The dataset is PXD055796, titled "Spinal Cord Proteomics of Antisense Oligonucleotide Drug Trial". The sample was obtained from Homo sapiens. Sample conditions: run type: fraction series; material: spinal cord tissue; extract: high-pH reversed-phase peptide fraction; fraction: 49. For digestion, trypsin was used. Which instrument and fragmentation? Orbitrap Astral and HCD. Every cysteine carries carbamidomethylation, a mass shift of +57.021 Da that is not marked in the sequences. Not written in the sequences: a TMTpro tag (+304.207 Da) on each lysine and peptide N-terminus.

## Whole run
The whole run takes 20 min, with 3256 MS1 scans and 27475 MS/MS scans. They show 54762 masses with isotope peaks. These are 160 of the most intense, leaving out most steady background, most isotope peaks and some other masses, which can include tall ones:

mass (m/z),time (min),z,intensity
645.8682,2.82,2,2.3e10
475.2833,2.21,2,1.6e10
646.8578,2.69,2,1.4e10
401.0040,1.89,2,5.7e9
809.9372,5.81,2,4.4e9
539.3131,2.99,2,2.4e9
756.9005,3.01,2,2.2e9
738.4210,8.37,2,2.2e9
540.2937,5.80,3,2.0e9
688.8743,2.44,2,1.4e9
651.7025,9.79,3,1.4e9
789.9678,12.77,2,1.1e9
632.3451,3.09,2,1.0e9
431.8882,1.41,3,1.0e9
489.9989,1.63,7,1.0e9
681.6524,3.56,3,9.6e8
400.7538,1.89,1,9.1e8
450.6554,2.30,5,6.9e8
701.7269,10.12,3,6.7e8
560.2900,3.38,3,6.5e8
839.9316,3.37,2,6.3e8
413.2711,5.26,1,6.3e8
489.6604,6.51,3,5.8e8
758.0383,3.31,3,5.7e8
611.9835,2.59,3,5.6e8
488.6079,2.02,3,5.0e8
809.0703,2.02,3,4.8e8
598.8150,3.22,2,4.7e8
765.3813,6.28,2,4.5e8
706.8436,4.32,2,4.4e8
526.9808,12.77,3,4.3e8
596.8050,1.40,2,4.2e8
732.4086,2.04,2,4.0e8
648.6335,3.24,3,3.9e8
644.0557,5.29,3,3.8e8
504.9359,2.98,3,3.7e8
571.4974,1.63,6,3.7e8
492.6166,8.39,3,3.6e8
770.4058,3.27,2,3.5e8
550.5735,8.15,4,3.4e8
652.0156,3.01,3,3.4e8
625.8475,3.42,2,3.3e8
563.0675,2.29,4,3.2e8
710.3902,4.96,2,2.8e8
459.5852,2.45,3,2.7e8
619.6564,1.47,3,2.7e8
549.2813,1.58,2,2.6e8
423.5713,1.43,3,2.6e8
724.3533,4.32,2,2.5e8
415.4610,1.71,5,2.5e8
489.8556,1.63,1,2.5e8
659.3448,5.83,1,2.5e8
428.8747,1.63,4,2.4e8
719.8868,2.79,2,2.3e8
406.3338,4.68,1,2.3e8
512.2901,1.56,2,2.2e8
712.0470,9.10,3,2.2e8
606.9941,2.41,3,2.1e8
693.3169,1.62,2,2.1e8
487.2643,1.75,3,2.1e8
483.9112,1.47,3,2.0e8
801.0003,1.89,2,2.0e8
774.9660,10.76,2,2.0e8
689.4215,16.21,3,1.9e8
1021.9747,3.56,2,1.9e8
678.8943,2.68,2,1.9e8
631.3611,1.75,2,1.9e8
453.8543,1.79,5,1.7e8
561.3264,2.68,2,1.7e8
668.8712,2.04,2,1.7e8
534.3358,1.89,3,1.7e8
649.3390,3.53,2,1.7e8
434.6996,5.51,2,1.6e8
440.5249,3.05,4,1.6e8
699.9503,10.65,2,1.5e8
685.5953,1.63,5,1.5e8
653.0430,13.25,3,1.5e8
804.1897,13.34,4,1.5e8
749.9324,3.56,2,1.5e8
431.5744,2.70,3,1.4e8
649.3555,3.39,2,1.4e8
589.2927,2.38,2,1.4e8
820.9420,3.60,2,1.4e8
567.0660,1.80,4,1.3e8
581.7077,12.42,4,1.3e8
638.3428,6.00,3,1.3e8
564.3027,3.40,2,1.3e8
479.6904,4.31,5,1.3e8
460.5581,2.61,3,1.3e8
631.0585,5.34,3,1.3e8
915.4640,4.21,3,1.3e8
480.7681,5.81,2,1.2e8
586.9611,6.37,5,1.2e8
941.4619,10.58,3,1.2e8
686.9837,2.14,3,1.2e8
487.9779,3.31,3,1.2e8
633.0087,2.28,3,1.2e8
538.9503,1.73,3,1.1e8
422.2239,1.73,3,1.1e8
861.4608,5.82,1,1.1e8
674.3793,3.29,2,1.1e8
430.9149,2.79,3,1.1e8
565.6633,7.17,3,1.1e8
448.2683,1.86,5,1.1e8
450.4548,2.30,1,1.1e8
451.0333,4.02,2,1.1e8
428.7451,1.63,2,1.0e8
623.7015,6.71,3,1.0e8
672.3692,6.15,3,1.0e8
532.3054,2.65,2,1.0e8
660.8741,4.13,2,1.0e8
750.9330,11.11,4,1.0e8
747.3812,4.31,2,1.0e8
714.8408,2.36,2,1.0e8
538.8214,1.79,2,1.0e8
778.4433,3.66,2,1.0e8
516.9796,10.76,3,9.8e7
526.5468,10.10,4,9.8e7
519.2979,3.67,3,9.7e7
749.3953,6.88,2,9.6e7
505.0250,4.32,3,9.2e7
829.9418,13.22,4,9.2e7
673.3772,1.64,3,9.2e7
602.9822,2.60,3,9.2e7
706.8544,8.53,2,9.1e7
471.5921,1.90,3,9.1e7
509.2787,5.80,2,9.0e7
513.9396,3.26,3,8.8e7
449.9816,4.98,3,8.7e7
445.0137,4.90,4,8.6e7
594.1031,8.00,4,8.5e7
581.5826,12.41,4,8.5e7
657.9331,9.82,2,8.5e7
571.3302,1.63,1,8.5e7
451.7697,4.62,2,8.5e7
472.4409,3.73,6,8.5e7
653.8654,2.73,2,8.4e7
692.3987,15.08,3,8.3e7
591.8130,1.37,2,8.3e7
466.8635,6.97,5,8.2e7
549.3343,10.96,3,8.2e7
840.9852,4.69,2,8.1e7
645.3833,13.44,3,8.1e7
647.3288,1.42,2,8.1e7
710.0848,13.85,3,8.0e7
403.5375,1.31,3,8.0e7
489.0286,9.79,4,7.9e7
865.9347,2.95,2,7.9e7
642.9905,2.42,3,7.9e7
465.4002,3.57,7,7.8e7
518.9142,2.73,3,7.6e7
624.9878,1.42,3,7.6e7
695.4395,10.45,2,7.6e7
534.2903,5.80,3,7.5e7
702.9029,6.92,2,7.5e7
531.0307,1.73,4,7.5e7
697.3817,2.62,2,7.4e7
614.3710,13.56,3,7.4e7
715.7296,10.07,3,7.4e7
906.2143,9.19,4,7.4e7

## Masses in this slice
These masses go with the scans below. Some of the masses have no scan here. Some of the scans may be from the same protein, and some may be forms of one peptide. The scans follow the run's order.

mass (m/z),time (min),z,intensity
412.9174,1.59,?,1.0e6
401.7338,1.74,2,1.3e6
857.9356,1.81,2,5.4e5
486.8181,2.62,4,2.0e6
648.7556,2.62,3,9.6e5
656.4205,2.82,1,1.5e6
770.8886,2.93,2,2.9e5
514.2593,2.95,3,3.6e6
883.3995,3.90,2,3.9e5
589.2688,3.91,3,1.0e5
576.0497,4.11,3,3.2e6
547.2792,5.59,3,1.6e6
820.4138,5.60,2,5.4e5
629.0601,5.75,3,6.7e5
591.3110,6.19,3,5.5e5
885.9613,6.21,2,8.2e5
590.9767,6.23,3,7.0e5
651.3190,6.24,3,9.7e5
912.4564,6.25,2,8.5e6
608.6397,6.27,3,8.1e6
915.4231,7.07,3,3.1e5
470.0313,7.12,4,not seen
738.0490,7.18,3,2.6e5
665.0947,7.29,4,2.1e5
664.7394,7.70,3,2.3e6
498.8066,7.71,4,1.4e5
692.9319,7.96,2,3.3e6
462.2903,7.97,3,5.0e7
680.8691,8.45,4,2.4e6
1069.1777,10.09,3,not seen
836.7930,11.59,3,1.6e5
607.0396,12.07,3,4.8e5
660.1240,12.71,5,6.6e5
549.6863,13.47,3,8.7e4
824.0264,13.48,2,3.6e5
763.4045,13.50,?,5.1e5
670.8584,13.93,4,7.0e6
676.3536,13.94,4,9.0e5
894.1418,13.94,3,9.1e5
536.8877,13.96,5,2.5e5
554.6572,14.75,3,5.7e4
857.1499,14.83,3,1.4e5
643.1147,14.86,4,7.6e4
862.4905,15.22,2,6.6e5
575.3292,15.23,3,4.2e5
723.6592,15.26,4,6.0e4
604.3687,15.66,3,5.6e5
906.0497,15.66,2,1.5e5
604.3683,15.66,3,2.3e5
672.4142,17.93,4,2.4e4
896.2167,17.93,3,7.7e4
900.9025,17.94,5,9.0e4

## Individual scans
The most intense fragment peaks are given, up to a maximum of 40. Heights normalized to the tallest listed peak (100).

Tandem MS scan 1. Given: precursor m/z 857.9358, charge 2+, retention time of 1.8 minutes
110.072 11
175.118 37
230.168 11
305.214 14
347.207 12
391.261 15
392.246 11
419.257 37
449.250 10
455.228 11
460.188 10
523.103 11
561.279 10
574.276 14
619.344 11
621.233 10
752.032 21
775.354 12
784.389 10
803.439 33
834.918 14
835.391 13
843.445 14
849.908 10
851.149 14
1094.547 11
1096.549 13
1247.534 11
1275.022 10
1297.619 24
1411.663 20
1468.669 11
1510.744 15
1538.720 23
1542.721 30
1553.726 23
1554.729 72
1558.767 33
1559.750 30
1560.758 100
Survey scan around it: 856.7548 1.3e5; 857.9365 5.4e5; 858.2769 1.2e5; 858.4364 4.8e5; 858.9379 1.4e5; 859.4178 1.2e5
Candidate: NSNYESIQQTAR
Posterior probability: 90%
Other possibilities: none in contention
Marked peaks:
175.118,y1
347.207,y3
803.439,y7
419.257,b1
1094.547,b7-H2O
391.261,a1
305.214,intact tag

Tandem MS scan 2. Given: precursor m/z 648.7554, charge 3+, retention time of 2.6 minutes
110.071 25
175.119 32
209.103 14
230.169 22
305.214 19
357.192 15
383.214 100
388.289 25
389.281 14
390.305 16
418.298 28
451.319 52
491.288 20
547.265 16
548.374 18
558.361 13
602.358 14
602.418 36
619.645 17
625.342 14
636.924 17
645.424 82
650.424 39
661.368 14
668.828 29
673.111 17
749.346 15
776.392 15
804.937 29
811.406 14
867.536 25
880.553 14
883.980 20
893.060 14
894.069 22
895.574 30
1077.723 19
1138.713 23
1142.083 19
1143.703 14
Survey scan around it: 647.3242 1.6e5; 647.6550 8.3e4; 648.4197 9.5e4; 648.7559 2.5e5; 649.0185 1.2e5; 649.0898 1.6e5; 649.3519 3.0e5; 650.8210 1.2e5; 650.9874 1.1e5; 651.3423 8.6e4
Candidate: LLAHQKPPK
Posterior probability: 99%
Other possibilities: none in contention
Marked peaks:
451.319,y1
548.374,y2
645.424,y3
1077.723,y4
418.298,b1
602.418,b3
867.536,b5
650.424,b6^2
390.305,a1
110.071,H immonium
305.214,intact tag

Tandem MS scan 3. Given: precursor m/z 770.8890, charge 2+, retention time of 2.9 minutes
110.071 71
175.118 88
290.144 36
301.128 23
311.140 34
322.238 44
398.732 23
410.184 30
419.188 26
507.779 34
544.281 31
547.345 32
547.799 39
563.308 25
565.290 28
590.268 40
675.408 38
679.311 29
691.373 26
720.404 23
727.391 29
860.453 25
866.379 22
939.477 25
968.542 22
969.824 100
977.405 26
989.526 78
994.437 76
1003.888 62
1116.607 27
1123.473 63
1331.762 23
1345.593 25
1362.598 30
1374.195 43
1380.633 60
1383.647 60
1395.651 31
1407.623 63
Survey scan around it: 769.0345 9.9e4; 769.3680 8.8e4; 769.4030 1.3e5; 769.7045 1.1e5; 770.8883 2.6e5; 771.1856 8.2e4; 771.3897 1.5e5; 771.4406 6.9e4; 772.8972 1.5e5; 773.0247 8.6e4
Candidate: IEQHYFEDR
Posterior probability: 99%
Other possibilities: none in contention
Marked peaks:
175.118,y1
290.144,y2
419.188,y3
866.379,y6
994.437,y7
1123.473,y8
547.345,b2
675.408,b3
977.405,y7-NH3
110.071,H immonium

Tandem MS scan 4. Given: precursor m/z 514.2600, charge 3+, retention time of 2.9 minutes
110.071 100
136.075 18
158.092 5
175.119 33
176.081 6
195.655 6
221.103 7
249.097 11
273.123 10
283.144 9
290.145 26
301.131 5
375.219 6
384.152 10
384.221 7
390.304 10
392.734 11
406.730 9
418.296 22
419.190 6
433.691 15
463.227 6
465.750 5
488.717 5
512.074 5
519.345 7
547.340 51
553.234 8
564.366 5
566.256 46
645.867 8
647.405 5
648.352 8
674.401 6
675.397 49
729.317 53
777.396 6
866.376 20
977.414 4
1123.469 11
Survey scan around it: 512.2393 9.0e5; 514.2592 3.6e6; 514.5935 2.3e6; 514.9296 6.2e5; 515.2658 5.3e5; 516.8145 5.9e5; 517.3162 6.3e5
The same neutral mass as scan 3, in a different charge state and at about the same time. Recurring here: that scan's b2, b3, y1, y2, y3, y6 and y8.
Candidate: IEQHYFEDR
Posterior probability: 99%
Other possibilities: none in contention
Marked peaks:
175.119,y1
290.145,y2
419.190,y3
566.256,y4
729.317,y5
866.376,y6
433.691,y6^2
1123.469,y8
418.296,b1
547.340,b2
675.397,b3
406.730,b4^2
158.092,y1-NH3
977.414,y7-NH3
488.717,y7-H2O^2
553.234,y8-H2O^2
390.304,a1
519.345,a2
647.405,a3
301.131,internal-HY
110.071,H immonium
136.075,Y immonium

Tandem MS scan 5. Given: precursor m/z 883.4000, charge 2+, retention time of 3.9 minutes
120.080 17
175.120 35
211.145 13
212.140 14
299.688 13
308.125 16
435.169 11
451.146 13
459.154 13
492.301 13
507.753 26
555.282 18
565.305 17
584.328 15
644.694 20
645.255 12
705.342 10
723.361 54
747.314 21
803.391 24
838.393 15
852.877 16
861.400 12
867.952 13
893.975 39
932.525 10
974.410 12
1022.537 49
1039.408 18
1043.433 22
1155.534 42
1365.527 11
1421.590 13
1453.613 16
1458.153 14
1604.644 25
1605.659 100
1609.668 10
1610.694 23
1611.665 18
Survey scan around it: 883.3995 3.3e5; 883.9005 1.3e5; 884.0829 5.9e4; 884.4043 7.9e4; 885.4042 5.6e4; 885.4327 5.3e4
Candidate: GACYGDDACFVAR
Posterior probability: 90%
Other possibilities: none in contention
Marked peaks:
175.120,y1
492.301,y4
723.361,y6
838.393,y7
1043.433,b7
1421.590,b10
565.305,a3
451.146,internal-YGDD
120.080,F immonium

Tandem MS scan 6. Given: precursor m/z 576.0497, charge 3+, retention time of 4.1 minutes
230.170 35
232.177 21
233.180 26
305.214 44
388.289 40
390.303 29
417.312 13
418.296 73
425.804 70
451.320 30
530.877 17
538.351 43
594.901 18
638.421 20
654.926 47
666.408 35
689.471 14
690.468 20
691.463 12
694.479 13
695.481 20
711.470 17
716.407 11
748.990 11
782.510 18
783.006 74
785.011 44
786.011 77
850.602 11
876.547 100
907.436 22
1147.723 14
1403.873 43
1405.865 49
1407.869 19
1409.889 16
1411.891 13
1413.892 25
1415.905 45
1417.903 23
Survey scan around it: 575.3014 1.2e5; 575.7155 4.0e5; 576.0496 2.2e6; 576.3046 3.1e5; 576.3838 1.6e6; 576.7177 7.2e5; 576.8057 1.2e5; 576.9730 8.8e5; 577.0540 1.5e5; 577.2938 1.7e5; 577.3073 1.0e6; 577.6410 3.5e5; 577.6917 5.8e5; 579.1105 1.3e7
Candidate: IKPLQSK
Posterior probability: 98%
Other possibilities: none in contention
Marked peaks:
451.320,y1
538.351,y2
666.408,y3
876.547,y5
654.926,y6^2
418.296,b1
850.602,b2
425.804,b2^2
530.877,b4^2
594.901,b5^2
638.421,b6^2
390.303,a1
305.214,intact tag

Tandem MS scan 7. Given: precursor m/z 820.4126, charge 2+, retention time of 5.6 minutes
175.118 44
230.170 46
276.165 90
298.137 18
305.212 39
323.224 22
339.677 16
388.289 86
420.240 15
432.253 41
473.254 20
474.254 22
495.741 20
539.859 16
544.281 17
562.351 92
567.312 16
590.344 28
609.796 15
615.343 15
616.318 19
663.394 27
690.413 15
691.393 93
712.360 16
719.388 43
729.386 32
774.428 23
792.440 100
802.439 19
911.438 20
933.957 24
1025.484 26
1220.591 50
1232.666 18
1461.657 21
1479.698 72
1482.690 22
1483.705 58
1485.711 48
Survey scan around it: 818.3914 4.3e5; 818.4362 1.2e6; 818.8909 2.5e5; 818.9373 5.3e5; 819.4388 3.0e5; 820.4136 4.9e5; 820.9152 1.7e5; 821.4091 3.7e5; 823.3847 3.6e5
Candidate: DFTNENPLETR
Posterior probability: 99%
Other possibilities: none in contention
Marked peaks:
175.118,y1
276.165,y2
615.343,y5
729.386,y6
1220.591,y10
420.240,b1
567.312,b2
911.438,b5
1025.484,b6
712.360,y6-NH3
305.212,intact tag

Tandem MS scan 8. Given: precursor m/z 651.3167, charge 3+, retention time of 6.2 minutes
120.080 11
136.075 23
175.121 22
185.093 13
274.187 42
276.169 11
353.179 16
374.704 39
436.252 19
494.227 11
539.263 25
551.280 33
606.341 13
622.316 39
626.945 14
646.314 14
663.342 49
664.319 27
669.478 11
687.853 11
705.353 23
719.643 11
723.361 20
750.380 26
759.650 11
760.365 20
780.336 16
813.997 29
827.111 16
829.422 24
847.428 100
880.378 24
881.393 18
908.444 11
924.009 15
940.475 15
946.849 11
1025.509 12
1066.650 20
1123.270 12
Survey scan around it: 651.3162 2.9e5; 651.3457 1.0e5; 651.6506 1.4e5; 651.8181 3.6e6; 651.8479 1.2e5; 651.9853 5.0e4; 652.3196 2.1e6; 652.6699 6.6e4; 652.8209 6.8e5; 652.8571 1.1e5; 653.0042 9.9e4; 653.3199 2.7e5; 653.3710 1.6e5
Candidate: TAEYTSITDCIDTR picked at isotope +2
Posterior probability: 30%
Other possibilities: none in contention
Marked peaks:
175.121,y1
276.169,y2
664.319,y5
880.378,y7
606.341,b3
646.314,y5-H2O
136.075,Y immonium

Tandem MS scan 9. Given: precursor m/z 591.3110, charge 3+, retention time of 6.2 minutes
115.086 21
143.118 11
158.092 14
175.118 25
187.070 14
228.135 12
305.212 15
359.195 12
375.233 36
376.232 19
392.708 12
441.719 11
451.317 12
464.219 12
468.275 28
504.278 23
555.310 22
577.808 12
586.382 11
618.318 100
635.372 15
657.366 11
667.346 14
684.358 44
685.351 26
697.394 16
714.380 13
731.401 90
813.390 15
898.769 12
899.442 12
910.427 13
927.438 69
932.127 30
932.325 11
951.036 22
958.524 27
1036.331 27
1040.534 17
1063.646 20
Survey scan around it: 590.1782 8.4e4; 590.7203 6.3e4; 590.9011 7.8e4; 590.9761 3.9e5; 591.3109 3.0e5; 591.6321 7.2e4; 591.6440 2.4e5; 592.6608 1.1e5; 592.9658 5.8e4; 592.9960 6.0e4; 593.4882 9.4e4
Candidate: YSEEGGLINESLR picked at isotope +1
Posterior probability: 99%
Other possibilities: none in contention
Marked peaks:
175.118,y1
375.233,y3
504.278,y4
618.318,y5
731.401,y6
958.524,y9
468.275,b1
555.310,b2
684.358,b3
813.390,b4
927.438,b6
1040.534,b7
158.092,y1-NH3
714.380,y6-NH3
899.442,a6
187.070,internal-EG
228.135,internal-IN
305.212,intact tag

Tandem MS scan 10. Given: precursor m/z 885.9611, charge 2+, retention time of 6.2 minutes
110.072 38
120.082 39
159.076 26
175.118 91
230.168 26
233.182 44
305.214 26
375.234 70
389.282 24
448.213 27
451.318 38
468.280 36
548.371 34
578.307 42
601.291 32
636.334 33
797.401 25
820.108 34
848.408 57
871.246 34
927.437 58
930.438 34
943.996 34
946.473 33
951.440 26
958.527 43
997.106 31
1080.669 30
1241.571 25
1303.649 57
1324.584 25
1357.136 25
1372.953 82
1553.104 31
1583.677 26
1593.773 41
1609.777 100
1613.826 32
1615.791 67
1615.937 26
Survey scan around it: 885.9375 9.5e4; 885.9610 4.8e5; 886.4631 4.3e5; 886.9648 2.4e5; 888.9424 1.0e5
Candidate: YSEEGGLINESLR
Posterior probability: 90%
Other possibilities: none in contention
Marked peaks:
175.118,y1
375.234,y3
958.527,y9
1303.649,y12
468.280,b1
927.437,b6
601.291,y5-NH3
305.214,intact tag

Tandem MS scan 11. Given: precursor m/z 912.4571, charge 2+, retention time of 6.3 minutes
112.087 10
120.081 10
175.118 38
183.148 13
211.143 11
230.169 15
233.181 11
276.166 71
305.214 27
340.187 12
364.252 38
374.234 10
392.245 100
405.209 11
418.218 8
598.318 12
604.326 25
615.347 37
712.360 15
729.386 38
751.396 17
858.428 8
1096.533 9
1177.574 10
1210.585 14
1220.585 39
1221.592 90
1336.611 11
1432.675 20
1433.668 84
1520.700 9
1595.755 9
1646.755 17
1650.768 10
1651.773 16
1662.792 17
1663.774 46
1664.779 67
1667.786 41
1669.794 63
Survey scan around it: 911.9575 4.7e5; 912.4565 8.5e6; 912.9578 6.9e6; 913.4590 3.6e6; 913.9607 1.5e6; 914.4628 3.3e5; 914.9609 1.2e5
Relative to scan 7, the neutral mass is about 184.09 Da heavier. Shared peaks include that scan's y1, y2, y5, y6 and y10. Moved by the same mass: scan 7's b1 to 604.326 (b3 here), b2 to 751.396 (b4 here).
Candidate: SPDFTNENPLETR
Posterior probability: 99%
Other possibilities: none in contention
Marked peaks:
175.118,y1
276.166,y2
405.209,y3
615.347,y5
729.386,y6
858.428,y7
1220.585,y10
1432.675,y12
392.245,b1
604.326,b3
751.396,b4
598.318,y5-NH3
712.360,y6-NH3
364.252,a1
183.148,internal-PL-CO
211.143,internal-PL
340.187,internal-PLE
112.087,R-NH3 immonium
120.081,F immonium
305.214,intact tag

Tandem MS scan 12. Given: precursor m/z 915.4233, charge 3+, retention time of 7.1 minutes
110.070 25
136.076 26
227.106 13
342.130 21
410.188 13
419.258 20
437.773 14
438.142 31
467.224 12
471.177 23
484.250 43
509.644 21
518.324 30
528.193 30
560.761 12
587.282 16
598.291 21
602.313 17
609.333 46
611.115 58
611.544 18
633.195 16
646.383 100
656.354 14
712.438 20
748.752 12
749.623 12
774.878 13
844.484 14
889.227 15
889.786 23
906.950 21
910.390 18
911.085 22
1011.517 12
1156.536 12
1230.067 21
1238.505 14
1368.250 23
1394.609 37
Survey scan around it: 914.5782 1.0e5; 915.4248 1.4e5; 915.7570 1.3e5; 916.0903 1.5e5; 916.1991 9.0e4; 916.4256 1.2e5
Candidate: NVQPEDEGIYNCYIM[Oxidation]NPPDR
Posterior probability: 90%
Other possibilities: none in contention
Marked peaks:
484.250,y4
598.291,y5
419.258,b1
518.324,b2
646.383,b3
467.224,y4-NH3
1394.609,y11-CH4SO
1156.536,b8-NH3
342.130,internal-PED
438.142,internal-YNC
528.193,internal-PEDEG
136.076,Y immonium

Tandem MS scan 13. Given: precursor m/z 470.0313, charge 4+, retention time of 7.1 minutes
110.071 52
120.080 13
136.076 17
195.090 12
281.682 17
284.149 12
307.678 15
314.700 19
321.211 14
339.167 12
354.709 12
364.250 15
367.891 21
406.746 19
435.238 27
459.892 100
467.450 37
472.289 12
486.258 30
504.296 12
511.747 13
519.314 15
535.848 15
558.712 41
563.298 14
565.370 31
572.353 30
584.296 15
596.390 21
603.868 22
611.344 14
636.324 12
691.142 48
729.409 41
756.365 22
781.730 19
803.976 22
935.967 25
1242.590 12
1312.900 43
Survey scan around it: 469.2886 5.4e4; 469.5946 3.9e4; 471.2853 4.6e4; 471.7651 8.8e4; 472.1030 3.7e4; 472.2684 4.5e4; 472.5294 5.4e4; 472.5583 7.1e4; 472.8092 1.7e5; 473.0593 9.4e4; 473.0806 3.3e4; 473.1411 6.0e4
Candidate: IFILGPSHHVPLSR
Posterior probability: 35%
Other possibilities: none in contention
Marked peaks:
472.289,y4
354.709,y6^2
565.370,b2
110.071,H immonium
120.080,F immonium

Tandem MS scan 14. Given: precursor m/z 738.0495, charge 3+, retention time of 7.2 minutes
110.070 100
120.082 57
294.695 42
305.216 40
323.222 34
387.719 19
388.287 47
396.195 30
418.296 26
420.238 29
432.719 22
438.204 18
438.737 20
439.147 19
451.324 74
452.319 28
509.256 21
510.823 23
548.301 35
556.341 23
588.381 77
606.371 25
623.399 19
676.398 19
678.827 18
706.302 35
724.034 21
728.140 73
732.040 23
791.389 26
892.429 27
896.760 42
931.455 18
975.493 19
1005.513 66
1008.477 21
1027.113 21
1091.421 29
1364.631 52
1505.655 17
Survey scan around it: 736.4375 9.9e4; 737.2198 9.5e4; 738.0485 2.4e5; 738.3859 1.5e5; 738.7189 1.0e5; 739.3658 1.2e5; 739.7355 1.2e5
Candidate: DQNETLDEDLFHK
Posterior probability: 99%
Other possibilities: none in contention
Marked peaks:
451.324,y1
588.381,y2
294.695,y2^2
420.238,b1
548.301,b2
791.389,b4
892.429,b5
1005.513,b6
1364.631,b9
732.040,prec-H2O^3
110.070,H immonium
120.082,F immonium
305.216,intact tag

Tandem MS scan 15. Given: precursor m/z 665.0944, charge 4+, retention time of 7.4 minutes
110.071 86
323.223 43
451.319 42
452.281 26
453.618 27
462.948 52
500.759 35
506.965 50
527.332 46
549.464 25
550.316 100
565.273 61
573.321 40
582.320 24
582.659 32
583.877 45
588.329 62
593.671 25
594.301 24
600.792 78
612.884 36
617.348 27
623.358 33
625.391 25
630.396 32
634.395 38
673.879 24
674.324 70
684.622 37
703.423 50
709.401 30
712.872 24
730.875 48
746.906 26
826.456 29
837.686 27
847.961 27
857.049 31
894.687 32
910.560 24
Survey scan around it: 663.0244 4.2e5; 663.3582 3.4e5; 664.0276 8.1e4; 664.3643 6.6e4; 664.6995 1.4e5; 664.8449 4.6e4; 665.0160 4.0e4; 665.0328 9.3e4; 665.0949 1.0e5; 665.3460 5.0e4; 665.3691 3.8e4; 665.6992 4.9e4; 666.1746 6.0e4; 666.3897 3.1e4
Candidate: VEGTDGHEAFLLTEGSEEK picked at isotope +1
Posterior probability: 90%
Other possibilities: none in contention
Marked peaks:
451.319,y1
709.401,y3
500.759,b7^2
565.273,b8^2
600.792,b9^2
674.324,b10^2
730.875,b11^2
110.071,H immonium

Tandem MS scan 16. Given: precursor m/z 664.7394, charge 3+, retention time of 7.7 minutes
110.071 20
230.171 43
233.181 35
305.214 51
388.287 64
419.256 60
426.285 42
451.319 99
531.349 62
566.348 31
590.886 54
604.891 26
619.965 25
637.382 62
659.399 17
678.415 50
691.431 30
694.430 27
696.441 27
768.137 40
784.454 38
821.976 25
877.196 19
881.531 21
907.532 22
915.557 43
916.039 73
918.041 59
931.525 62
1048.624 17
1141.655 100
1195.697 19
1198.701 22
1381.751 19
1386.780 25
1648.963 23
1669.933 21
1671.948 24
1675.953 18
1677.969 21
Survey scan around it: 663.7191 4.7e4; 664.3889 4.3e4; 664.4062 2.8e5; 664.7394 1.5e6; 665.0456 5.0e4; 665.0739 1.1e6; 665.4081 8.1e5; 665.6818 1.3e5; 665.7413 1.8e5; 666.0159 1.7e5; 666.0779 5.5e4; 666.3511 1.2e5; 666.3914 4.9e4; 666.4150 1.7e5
Candidate: NKPLFFADK
Posterior probability: 99%
Other possibilities: none in contention
Marked peaks:
451.319,y1
566.348,y2
637.382,y3
784.454,y4
931.525,y5
1141.655,y7
419.256,b1
426.285,b2^2
531.349,b4^2
604.891,b5^2
678.415,b6^2
305.214,intact tag

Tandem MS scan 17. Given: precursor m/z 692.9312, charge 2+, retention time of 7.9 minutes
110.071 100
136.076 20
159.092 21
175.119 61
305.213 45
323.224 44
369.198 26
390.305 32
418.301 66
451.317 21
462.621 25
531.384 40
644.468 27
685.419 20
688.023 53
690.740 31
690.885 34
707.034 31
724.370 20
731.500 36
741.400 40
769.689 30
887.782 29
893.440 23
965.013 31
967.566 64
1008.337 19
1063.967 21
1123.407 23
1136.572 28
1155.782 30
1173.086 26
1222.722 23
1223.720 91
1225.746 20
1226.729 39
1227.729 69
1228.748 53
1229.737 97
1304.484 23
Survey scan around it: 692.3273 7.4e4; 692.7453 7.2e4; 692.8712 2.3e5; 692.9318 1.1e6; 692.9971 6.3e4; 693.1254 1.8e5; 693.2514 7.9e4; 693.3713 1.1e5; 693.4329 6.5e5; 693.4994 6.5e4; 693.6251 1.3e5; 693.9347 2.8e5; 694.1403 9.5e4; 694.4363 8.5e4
Candidate: ILISLATGHR
Posterior probability: 99%
Other possibilities: none in contention
Marked peaks:
175.119,y1
369.198,y3
741.400,y7
967.566,y9
418.301,b1
531.384,b2
644.468,b3
731.500,b4
724.370,y7-NH3
390.305,a1
110.071,H immonium
305.213,intact tag

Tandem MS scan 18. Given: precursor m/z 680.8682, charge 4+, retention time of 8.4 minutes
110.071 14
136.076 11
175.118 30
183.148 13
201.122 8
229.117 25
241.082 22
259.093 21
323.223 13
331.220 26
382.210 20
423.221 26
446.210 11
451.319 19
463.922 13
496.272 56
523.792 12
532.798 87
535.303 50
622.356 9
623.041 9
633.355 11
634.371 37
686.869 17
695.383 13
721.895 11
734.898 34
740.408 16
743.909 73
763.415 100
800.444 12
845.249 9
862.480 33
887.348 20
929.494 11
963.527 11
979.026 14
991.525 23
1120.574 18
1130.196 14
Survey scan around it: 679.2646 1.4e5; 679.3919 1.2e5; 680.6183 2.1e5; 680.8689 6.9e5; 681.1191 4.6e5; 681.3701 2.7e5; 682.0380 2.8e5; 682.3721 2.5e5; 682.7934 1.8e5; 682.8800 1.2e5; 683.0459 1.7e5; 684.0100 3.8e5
Candidate: TEVEVEELPPIDHGIPITDRR picked at isotope +1
Posterior probability: 99%
Other possibilities: none in contention
Marked peaks:
175.118,y1
331.220,y2
532.798,y9^2
695.383,y12^2
463.922,y12^3
743.909,y13^2
496.272,y13^3
800.444,y14^2
929.494,y16^2
979.026,y17^2
535.303,b2
634.371,b3
763.415,b4
862.480,b5
991.525,b6
1120.574,b7
740.408,y6-NH3
523.792,y9-H2O^2
686.869,y12-NH3^2
734.898,y13-H2O^2
963.527,a6
201.122,internal-EV-CO
229.117,internal-EV
241.082,internal-EE-H2O
259.093,internal-EE
423.221,internal-PPID
110.071,H immonium

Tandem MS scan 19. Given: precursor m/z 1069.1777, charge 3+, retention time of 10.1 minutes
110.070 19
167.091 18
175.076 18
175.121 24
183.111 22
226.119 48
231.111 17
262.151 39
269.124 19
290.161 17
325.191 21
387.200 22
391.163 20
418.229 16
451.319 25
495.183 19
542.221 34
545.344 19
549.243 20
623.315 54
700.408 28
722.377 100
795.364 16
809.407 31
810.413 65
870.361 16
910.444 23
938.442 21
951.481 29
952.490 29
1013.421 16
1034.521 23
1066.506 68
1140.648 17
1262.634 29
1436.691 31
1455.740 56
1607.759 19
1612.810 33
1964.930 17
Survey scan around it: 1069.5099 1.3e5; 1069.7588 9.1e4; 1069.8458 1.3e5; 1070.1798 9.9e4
Candidate: GCTVSPQVEDSEGTIQFDGEGYALVSR
Posterior probability: 90%
Other possibilities: none in contention
Marked peaks:
175.121,y1
262.151,y2
545.344,y5
951.481,y9
1066.506,y10
1612.810,y15
623.315,b3
722.377,b4
809.407,b5
1034.521,b7
1262.634,b9
1436.691,y13-H2O
226.119,internal-PQ
391.163,internal-QFD
952.490,y9 isotope

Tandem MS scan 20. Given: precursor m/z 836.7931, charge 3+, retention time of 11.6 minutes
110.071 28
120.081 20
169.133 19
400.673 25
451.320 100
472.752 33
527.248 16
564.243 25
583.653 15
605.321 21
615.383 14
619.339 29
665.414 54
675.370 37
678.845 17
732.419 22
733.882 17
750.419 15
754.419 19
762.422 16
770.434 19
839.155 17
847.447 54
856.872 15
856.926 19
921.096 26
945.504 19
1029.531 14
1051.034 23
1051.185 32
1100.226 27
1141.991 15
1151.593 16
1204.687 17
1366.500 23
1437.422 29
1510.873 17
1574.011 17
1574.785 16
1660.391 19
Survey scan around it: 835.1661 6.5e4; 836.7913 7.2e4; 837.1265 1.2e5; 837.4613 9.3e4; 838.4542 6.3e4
Candidate: NAELDPVTTEEQVLDVK
Posterior probability: 85%
Other possibilities: none in contention
Marked peaks:
451.320,y1
665.414,y3
619.339,b3
732.419,b4
847.447,b5

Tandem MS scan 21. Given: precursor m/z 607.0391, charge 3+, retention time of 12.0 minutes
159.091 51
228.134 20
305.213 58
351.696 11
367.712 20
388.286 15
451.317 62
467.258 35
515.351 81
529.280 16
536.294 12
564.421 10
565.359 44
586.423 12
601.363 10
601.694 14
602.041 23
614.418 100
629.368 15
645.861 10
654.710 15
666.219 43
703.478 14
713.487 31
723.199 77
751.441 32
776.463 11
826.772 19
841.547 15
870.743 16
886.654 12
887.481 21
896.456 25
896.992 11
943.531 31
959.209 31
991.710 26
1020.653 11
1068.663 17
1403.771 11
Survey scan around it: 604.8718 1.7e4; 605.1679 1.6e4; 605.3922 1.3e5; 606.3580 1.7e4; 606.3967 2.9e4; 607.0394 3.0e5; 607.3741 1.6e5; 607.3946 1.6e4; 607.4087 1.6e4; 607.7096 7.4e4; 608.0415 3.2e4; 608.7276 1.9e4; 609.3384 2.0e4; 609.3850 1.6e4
Candidate: PLVVQLNWNK
Posterior probability: 99%
Other possibilities: none in contention
Marked peaks:
451.317,y1
565.359,y2
751.441,y3
515.351,b2
614.418,b3
713.487,b4
841.547,b5
1068.663,b7
367.712,y3-NH3^2
586.423,a3
601.363,prec-NH3^3
228.134,internal-VQ
159.091,W immonium
305.213,intact tag
601.694,prec-NH3^3 isotope

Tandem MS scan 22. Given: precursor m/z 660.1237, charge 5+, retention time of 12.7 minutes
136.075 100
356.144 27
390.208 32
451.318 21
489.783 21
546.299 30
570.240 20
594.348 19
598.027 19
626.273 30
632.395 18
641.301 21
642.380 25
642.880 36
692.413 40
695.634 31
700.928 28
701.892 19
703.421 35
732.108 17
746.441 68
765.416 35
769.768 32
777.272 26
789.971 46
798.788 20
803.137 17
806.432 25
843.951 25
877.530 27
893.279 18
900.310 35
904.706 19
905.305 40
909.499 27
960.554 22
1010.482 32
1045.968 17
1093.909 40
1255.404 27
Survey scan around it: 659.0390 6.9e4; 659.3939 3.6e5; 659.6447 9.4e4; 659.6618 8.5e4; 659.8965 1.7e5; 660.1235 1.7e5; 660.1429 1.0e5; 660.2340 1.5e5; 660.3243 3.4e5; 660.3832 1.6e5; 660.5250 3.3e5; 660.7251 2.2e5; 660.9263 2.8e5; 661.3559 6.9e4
Candidate: VLDNYLTSPLPEEVDETSAEDEGVSQR
Posterior probability: 60%
Other possibilities: none in contention
Marked peaks:
390.208,y3
546.299,y5
632.395,b3
746.441,b4
909.499,b5
356.144,internal-PEE
570.240,internal-PEEVD
136.075,Y immonium

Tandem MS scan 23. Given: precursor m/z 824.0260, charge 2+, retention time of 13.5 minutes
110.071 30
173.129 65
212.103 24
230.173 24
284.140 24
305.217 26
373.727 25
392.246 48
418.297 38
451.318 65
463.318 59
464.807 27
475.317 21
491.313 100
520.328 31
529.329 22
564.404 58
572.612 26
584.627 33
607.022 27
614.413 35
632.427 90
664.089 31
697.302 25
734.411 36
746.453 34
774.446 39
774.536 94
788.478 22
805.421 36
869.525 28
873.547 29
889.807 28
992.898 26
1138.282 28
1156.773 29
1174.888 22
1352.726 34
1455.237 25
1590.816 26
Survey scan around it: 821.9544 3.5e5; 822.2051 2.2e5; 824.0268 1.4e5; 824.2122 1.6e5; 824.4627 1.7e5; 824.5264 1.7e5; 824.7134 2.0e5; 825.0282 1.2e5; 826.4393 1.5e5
Candidate: SVPWVPILK
Posterior probability: 99%
Other possibilities: none in contention
Marked peaks:
451.318,y1
564.404,y2
774.536,y4
392.246,b1
491.313,b2
774.446,b4
463.318,a2
746.453,a4

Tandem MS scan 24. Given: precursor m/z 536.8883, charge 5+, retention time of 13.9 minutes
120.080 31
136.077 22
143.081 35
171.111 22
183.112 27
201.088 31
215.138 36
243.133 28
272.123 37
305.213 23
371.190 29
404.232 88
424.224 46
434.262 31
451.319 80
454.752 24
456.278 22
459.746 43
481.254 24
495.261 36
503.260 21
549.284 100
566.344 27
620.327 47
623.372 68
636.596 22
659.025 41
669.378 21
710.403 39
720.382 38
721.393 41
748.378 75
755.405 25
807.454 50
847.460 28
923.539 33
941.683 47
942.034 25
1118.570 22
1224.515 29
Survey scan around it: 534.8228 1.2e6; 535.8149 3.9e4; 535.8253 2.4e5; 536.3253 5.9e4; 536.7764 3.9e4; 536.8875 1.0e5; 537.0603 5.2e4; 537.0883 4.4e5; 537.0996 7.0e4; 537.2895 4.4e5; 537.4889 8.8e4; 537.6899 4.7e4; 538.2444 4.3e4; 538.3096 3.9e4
Candidate: EDAQVAAEILEIADTPSGDK
Posterior probability: 99%
Other possibilities: none in contention
Marked peaks:
451.319,y1
566.344,y2
623.372,y3
710.403,y4
807.454,y5
404.232,y5^2
454.752,y6^2
434.262,b1
549.284,b2
620.327,b3
748.378,b4
847.460,b5
1118.570,b8
503.260,y7-H2O^2
720.382,a4
143.081,internal-AA
171.111,internal-VA
201.088,internal-AE
215.138,internal-EI-CO
243.133,internal-EI
272.123,internal-AAE

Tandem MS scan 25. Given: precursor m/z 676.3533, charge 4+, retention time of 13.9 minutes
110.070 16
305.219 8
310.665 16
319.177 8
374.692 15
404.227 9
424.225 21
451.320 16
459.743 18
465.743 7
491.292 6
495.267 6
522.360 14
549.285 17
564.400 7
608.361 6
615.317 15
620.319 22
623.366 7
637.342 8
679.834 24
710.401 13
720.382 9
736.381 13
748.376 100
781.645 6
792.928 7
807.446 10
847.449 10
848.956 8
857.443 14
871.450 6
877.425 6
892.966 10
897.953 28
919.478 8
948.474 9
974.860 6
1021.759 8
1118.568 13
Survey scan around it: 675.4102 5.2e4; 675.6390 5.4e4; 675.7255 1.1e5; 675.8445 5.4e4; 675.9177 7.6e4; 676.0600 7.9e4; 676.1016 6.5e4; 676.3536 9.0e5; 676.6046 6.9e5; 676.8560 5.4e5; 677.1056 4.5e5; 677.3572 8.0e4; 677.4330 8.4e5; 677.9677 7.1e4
Candidate: unknown

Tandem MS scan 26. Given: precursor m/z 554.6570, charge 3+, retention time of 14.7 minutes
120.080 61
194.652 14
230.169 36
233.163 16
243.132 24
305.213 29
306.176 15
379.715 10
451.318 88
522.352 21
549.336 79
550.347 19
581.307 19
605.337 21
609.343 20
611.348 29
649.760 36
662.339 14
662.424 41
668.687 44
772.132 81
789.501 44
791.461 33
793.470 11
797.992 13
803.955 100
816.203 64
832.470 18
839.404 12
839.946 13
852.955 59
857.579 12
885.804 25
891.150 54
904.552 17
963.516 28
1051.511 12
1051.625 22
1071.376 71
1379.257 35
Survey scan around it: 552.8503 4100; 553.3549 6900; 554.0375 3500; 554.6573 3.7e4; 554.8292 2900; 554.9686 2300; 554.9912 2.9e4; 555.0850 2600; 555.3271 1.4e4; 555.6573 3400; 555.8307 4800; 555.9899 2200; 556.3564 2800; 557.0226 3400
Candidate: MLLELFCK
Posterior probability: 99%
Other possibilities: none in contention
Marked peaks:
451.318,y1
611.348,y2
306.176,y2^2
379.715,y3^2
549.336,b2
662.424,b3
791.461,b4
904.552,b5
1051.625,b6
605.337,y7-NH3^2
120.080,F immonium
305.213,intact tag

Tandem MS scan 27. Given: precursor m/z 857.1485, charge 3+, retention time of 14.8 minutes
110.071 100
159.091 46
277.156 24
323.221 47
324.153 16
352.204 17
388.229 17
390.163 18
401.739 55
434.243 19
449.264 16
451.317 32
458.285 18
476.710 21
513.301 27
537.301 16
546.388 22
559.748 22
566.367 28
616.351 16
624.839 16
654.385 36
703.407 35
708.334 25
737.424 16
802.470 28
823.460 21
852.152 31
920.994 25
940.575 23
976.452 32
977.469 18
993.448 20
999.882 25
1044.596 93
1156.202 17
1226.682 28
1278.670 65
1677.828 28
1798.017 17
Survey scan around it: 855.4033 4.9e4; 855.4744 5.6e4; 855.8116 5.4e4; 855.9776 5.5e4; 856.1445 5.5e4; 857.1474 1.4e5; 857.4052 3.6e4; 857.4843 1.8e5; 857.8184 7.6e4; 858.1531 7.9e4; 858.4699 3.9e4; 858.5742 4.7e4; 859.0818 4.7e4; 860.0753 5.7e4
Candidate: NGLNVLELWHGVTYAFK
Posterior probability: 90%
Other possibilities: none in contention
Marked peaks:
451.317,y1
1226.682,y8
703.407,b4
802.470,b5
1044.596,b7
110.071,H immonium
159.091,W immonium

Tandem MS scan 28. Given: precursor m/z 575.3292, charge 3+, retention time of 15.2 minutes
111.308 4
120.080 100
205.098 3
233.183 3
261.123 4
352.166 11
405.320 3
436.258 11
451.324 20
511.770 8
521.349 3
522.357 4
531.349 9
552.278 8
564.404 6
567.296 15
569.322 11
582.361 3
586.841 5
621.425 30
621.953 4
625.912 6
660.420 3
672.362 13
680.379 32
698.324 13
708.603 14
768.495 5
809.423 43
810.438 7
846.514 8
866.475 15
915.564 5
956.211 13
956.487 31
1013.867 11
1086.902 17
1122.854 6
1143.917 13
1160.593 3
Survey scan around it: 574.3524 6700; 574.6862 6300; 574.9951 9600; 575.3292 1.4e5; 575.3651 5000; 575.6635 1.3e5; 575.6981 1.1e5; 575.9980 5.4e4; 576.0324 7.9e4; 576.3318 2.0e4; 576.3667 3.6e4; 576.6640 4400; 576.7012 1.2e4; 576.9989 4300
Candidate: MMLEFFGIK
Posterior probability: 99%
Other possibilities: none in contention
Marked peaks:
451.324,y1
564.404,y2
621.425,y3
768.495,y4
915.564,y5
436.258,b1
567.296,b2
680.379,b3
809.423,b4
956.487,b5
1160.593,b7
569.322,prec-H2O^3
205.098,internal-FG
352.166,internal-FFG
120.080,F immonium

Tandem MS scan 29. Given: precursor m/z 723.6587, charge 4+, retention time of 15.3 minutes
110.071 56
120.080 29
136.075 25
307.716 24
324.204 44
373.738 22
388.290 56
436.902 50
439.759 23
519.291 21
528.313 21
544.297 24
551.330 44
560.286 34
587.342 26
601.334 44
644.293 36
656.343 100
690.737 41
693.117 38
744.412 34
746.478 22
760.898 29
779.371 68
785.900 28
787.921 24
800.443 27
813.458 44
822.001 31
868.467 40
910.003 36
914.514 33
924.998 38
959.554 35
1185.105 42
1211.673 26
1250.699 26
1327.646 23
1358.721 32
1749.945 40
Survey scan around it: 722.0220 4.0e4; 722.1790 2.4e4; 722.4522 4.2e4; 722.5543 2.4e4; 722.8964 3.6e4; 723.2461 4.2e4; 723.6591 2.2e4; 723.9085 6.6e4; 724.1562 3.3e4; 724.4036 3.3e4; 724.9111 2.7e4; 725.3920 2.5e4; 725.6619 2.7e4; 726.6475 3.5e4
Candidate: TIQVMLLTISEFKPTYQDR
Posterior probability: 75%
Other possibilities: none in contention
Marked peaks:
779.371,y6
1211.673,y7
1358.721,y8
787.921,y10^2
746.478,b4
120.080,F immonium
136.075,Y immonium

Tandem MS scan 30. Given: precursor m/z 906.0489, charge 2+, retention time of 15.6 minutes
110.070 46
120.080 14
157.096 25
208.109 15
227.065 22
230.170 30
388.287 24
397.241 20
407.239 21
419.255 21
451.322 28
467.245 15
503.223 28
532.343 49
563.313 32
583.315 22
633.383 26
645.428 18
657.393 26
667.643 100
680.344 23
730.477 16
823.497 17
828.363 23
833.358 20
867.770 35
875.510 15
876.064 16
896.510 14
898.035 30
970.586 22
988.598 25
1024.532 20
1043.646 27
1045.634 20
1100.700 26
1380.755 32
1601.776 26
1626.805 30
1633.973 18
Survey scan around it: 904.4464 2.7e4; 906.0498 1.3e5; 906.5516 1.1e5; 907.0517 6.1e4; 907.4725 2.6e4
Candidate: NILETLLQMK
Posterior probability: 99%
Other possibilities: none in contention
Marked peaks:
451.322,y1
823.497,y4
419.255,b1
532.343,b2
645.428,b3
875.510,b5
988.598,b6
970.586,b6-H2O

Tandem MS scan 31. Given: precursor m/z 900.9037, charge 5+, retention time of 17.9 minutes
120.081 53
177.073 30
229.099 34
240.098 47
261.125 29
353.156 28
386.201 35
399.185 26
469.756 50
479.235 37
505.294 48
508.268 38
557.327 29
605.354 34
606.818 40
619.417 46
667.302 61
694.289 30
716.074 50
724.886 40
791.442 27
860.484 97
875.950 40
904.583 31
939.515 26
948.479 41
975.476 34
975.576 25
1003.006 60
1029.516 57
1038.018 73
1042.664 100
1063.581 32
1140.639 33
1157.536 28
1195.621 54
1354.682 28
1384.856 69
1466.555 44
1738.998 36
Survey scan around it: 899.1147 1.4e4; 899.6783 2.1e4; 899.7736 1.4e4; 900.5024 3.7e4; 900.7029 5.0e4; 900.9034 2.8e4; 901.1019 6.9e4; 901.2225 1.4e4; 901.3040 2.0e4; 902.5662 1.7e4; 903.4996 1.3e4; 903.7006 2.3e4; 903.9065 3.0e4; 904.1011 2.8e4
Candidate: EAVWFLSNITAGNQQQVQAVIDANLVPMIIHLLDK picked at isotope +3
Posterior probability: 45%
Other possibilities: none in contention
Marked peaks:
1042.664,y6
505.294,b2
120.081,F immonium

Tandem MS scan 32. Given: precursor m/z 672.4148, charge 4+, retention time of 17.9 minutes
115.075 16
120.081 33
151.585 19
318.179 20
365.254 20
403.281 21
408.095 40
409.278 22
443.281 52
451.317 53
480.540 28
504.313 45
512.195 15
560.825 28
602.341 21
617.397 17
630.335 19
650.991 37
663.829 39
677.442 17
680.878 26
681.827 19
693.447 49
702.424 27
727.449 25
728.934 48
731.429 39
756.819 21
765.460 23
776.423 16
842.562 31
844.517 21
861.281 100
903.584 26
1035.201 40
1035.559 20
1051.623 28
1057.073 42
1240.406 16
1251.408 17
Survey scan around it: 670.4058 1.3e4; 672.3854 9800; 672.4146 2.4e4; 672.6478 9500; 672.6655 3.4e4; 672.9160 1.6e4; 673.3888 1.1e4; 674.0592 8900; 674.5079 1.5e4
Candidate: QALNLPDVFGLVVLPLELK
Posterior probability: 85%
Other possibilities: none in contention
Marked peaks:
451.317,y1
693.447,y3
903.584,y5
504.313,b2
617.397,b3
731.429,b4
844.517,b5
443.281,y5-H2O^2
318.179,internal-FGL
409.278,internal-VVLP
120.081,F immonium

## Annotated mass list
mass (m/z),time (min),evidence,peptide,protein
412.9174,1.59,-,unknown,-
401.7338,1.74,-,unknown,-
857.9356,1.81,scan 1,NSNYESIQQTAR,PPTC7
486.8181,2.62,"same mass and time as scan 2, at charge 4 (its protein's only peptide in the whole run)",LLAHQKPPK,PFKL (rests on one peptide)
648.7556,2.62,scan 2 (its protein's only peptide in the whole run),LLAHQKPPK,PFKL (rests on one peptide)
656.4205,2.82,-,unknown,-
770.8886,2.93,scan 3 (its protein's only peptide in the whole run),IEQHYFEDR,MTX2 (rests on one peptide)
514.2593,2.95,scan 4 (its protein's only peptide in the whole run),IEQHYFEDR,MTX2 (rests on one peptide)
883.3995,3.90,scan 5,GACYGDDACFVAR,PPTC7
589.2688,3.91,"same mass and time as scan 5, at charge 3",GACYGDDACFVAR,PPTC7
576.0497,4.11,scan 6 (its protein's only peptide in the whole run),IKPLQSK,SGIP1 (rests on one peptide)
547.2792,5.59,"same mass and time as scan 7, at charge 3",DFTNENPLETR,ATP1A1
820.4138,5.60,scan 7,DFTNENPLETR,ATP1A1
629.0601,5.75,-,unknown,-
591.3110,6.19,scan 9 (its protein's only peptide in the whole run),YSEEGGLINESLR picked at isotope +1,TRPM3 (rests on one peptide)
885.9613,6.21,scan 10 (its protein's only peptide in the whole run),YSEEGGLINESLR,TRPM3 (rests on one peptide)
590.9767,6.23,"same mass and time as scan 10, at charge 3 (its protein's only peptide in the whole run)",YSEEGGLINESLR,TRPM3 (rests on one peptide)
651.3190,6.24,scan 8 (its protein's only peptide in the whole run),TAEYTSITDCIDTR picked at isotope +2 (only a guess),"TRPM3, if the peptide is right (rests on one peptide)"
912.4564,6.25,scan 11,SPDFTNENPLETR,ATP1A1
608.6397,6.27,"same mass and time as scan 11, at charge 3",SPDFTNENPLETR,ATP1A1
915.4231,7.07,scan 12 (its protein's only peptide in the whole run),NVQPEDEGIYNCYIM[Oxidation]NPPDR,SCN2B (rests on one peptide)
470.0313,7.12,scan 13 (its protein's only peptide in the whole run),IFILGPSHHVPLSR (only a guess),"MEMO1, if the peptide is right (rests on one peptide)"
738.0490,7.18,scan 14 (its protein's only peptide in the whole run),DQNETLDEDLFHK,FERMT1 (rests on one peptide)
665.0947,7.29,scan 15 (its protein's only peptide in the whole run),VEGTDGHEAFLLTEGSEEK picked at isotope +1,MFN2 (rests on one peptide)
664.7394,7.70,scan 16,NKPLFFADK,ANXA6
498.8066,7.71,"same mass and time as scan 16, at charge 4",NKPLFFADK,ANXA6
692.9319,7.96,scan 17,ILISLATGHR,ANXA6
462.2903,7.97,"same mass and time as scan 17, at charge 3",ILISLATGHR,ANXA6
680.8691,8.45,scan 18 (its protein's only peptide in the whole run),TEVEVEELPPIDHGIPITDRR picked at isotope +1,IMPACT (rests on one peptide)
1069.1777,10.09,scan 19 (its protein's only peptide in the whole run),GCTVSPQVEDSEGTIQFDGEGYALVSR,LAMA2 (rests on one peptide)
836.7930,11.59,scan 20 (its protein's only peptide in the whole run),NAELDPVTTEEQVLDVK,MFN2 (rests on one peptide)
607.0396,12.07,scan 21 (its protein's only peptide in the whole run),PLVVQLNWNK,AFDN (rests on one peptide)
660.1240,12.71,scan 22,VLDNYLTSPLPEEVDETSAEDEGVSQR (uncertain),"CLIC1, if the peptide is right"
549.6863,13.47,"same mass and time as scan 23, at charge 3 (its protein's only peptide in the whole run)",SVPWVPILK,SLC17A5 (rests on one peptide)
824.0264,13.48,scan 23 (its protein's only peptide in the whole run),SVPWVPILK,SLC17A5 (rests on one peptide)
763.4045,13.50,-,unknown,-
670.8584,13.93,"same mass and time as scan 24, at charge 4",EDAQVAAEILEIADTPSGDK,ANXA6
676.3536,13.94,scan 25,unknown,-
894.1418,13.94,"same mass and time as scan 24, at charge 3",EDAQVAAEILEIADTPSGDK,ANXA6
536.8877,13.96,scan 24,EDAQVAAEILEIADTPSGDK,ANXA6
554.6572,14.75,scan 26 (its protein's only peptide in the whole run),MLLELFCK,GSTO2 (rests on one peptide)
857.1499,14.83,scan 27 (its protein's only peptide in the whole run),NGLNVLELWHGVTYAFK,THNSL2 (rests on one peptide)
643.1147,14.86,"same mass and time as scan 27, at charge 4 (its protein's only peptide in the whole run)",NGLNVLELWHGVTYAFK,THNSL2 (rests on one peptide)
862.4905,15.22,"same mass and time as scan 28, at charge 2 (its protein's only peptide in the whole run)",MMLEFFGIK,OGFRL1 (rests on one peptide)
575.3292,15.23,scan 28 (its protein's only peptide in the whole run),MMLEFFGIK,OGFRL1 (rests on one peptide)
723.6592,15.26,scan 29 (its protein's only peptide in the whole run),TIQVMLLTISEFKPTYQDR (uncertain),"ATP1B1, if the peptide is right (rests on one peptide)"
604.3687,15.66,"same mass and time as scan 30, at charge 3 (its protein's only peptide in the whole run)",NILETLLQMK,MRPS35 (rests on one peptide)
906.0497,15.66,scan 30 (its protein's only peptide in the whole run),NILETLLQMK,MRPS35 (rests on one peptide)
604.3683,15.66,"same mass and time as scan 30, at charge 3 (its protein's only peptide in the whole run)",NILETLLQMK,MRPS35 (rests on one peptide)
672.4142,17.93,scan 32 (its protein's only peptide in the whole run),QALNLPDVFGLVVLPLELK,FBXO7 (rests on one peptide)
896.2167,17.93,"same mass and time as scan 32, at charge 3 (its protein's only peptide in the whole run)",QALNLPDVFGLVVLPLELK,FBXO7 (rests on one peptide)
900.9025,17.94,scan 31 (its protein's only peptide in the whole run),EAVWFLSNITAGNQQQVQAVIDANLVPMIIHLLDK picked at isotope +3 (only a guess),"KPNA4, if the peptide is right (rests on one peptide)"

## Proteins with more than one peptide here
- Scans 1 and 5: 2 peptides of Protein phosphatase PTC7 homolog (PPTC7, Q8NI37). These scans cover residues 55-67 and 243-254 of its 304 residues.
- Scans 7 and 11: 2 peptides of Sodium/potassium-transporting ATPase subunit alpha-1 (ATP1A1, P05023). These scans cover residues 228-240 of its 1023 residues.
- Scans 15 and 20: 2 peptides of Mitofusin-2 (MFN2, O95140). These scans cover residues 63-79 and 136-154 of its 757 residues.
- Scans 16, 17 and 24: 3 peptides of Annexin A6 (ANXA6, P08133). These scans cover residues 500-509, 521-540 and 599-607 of its 673 residues.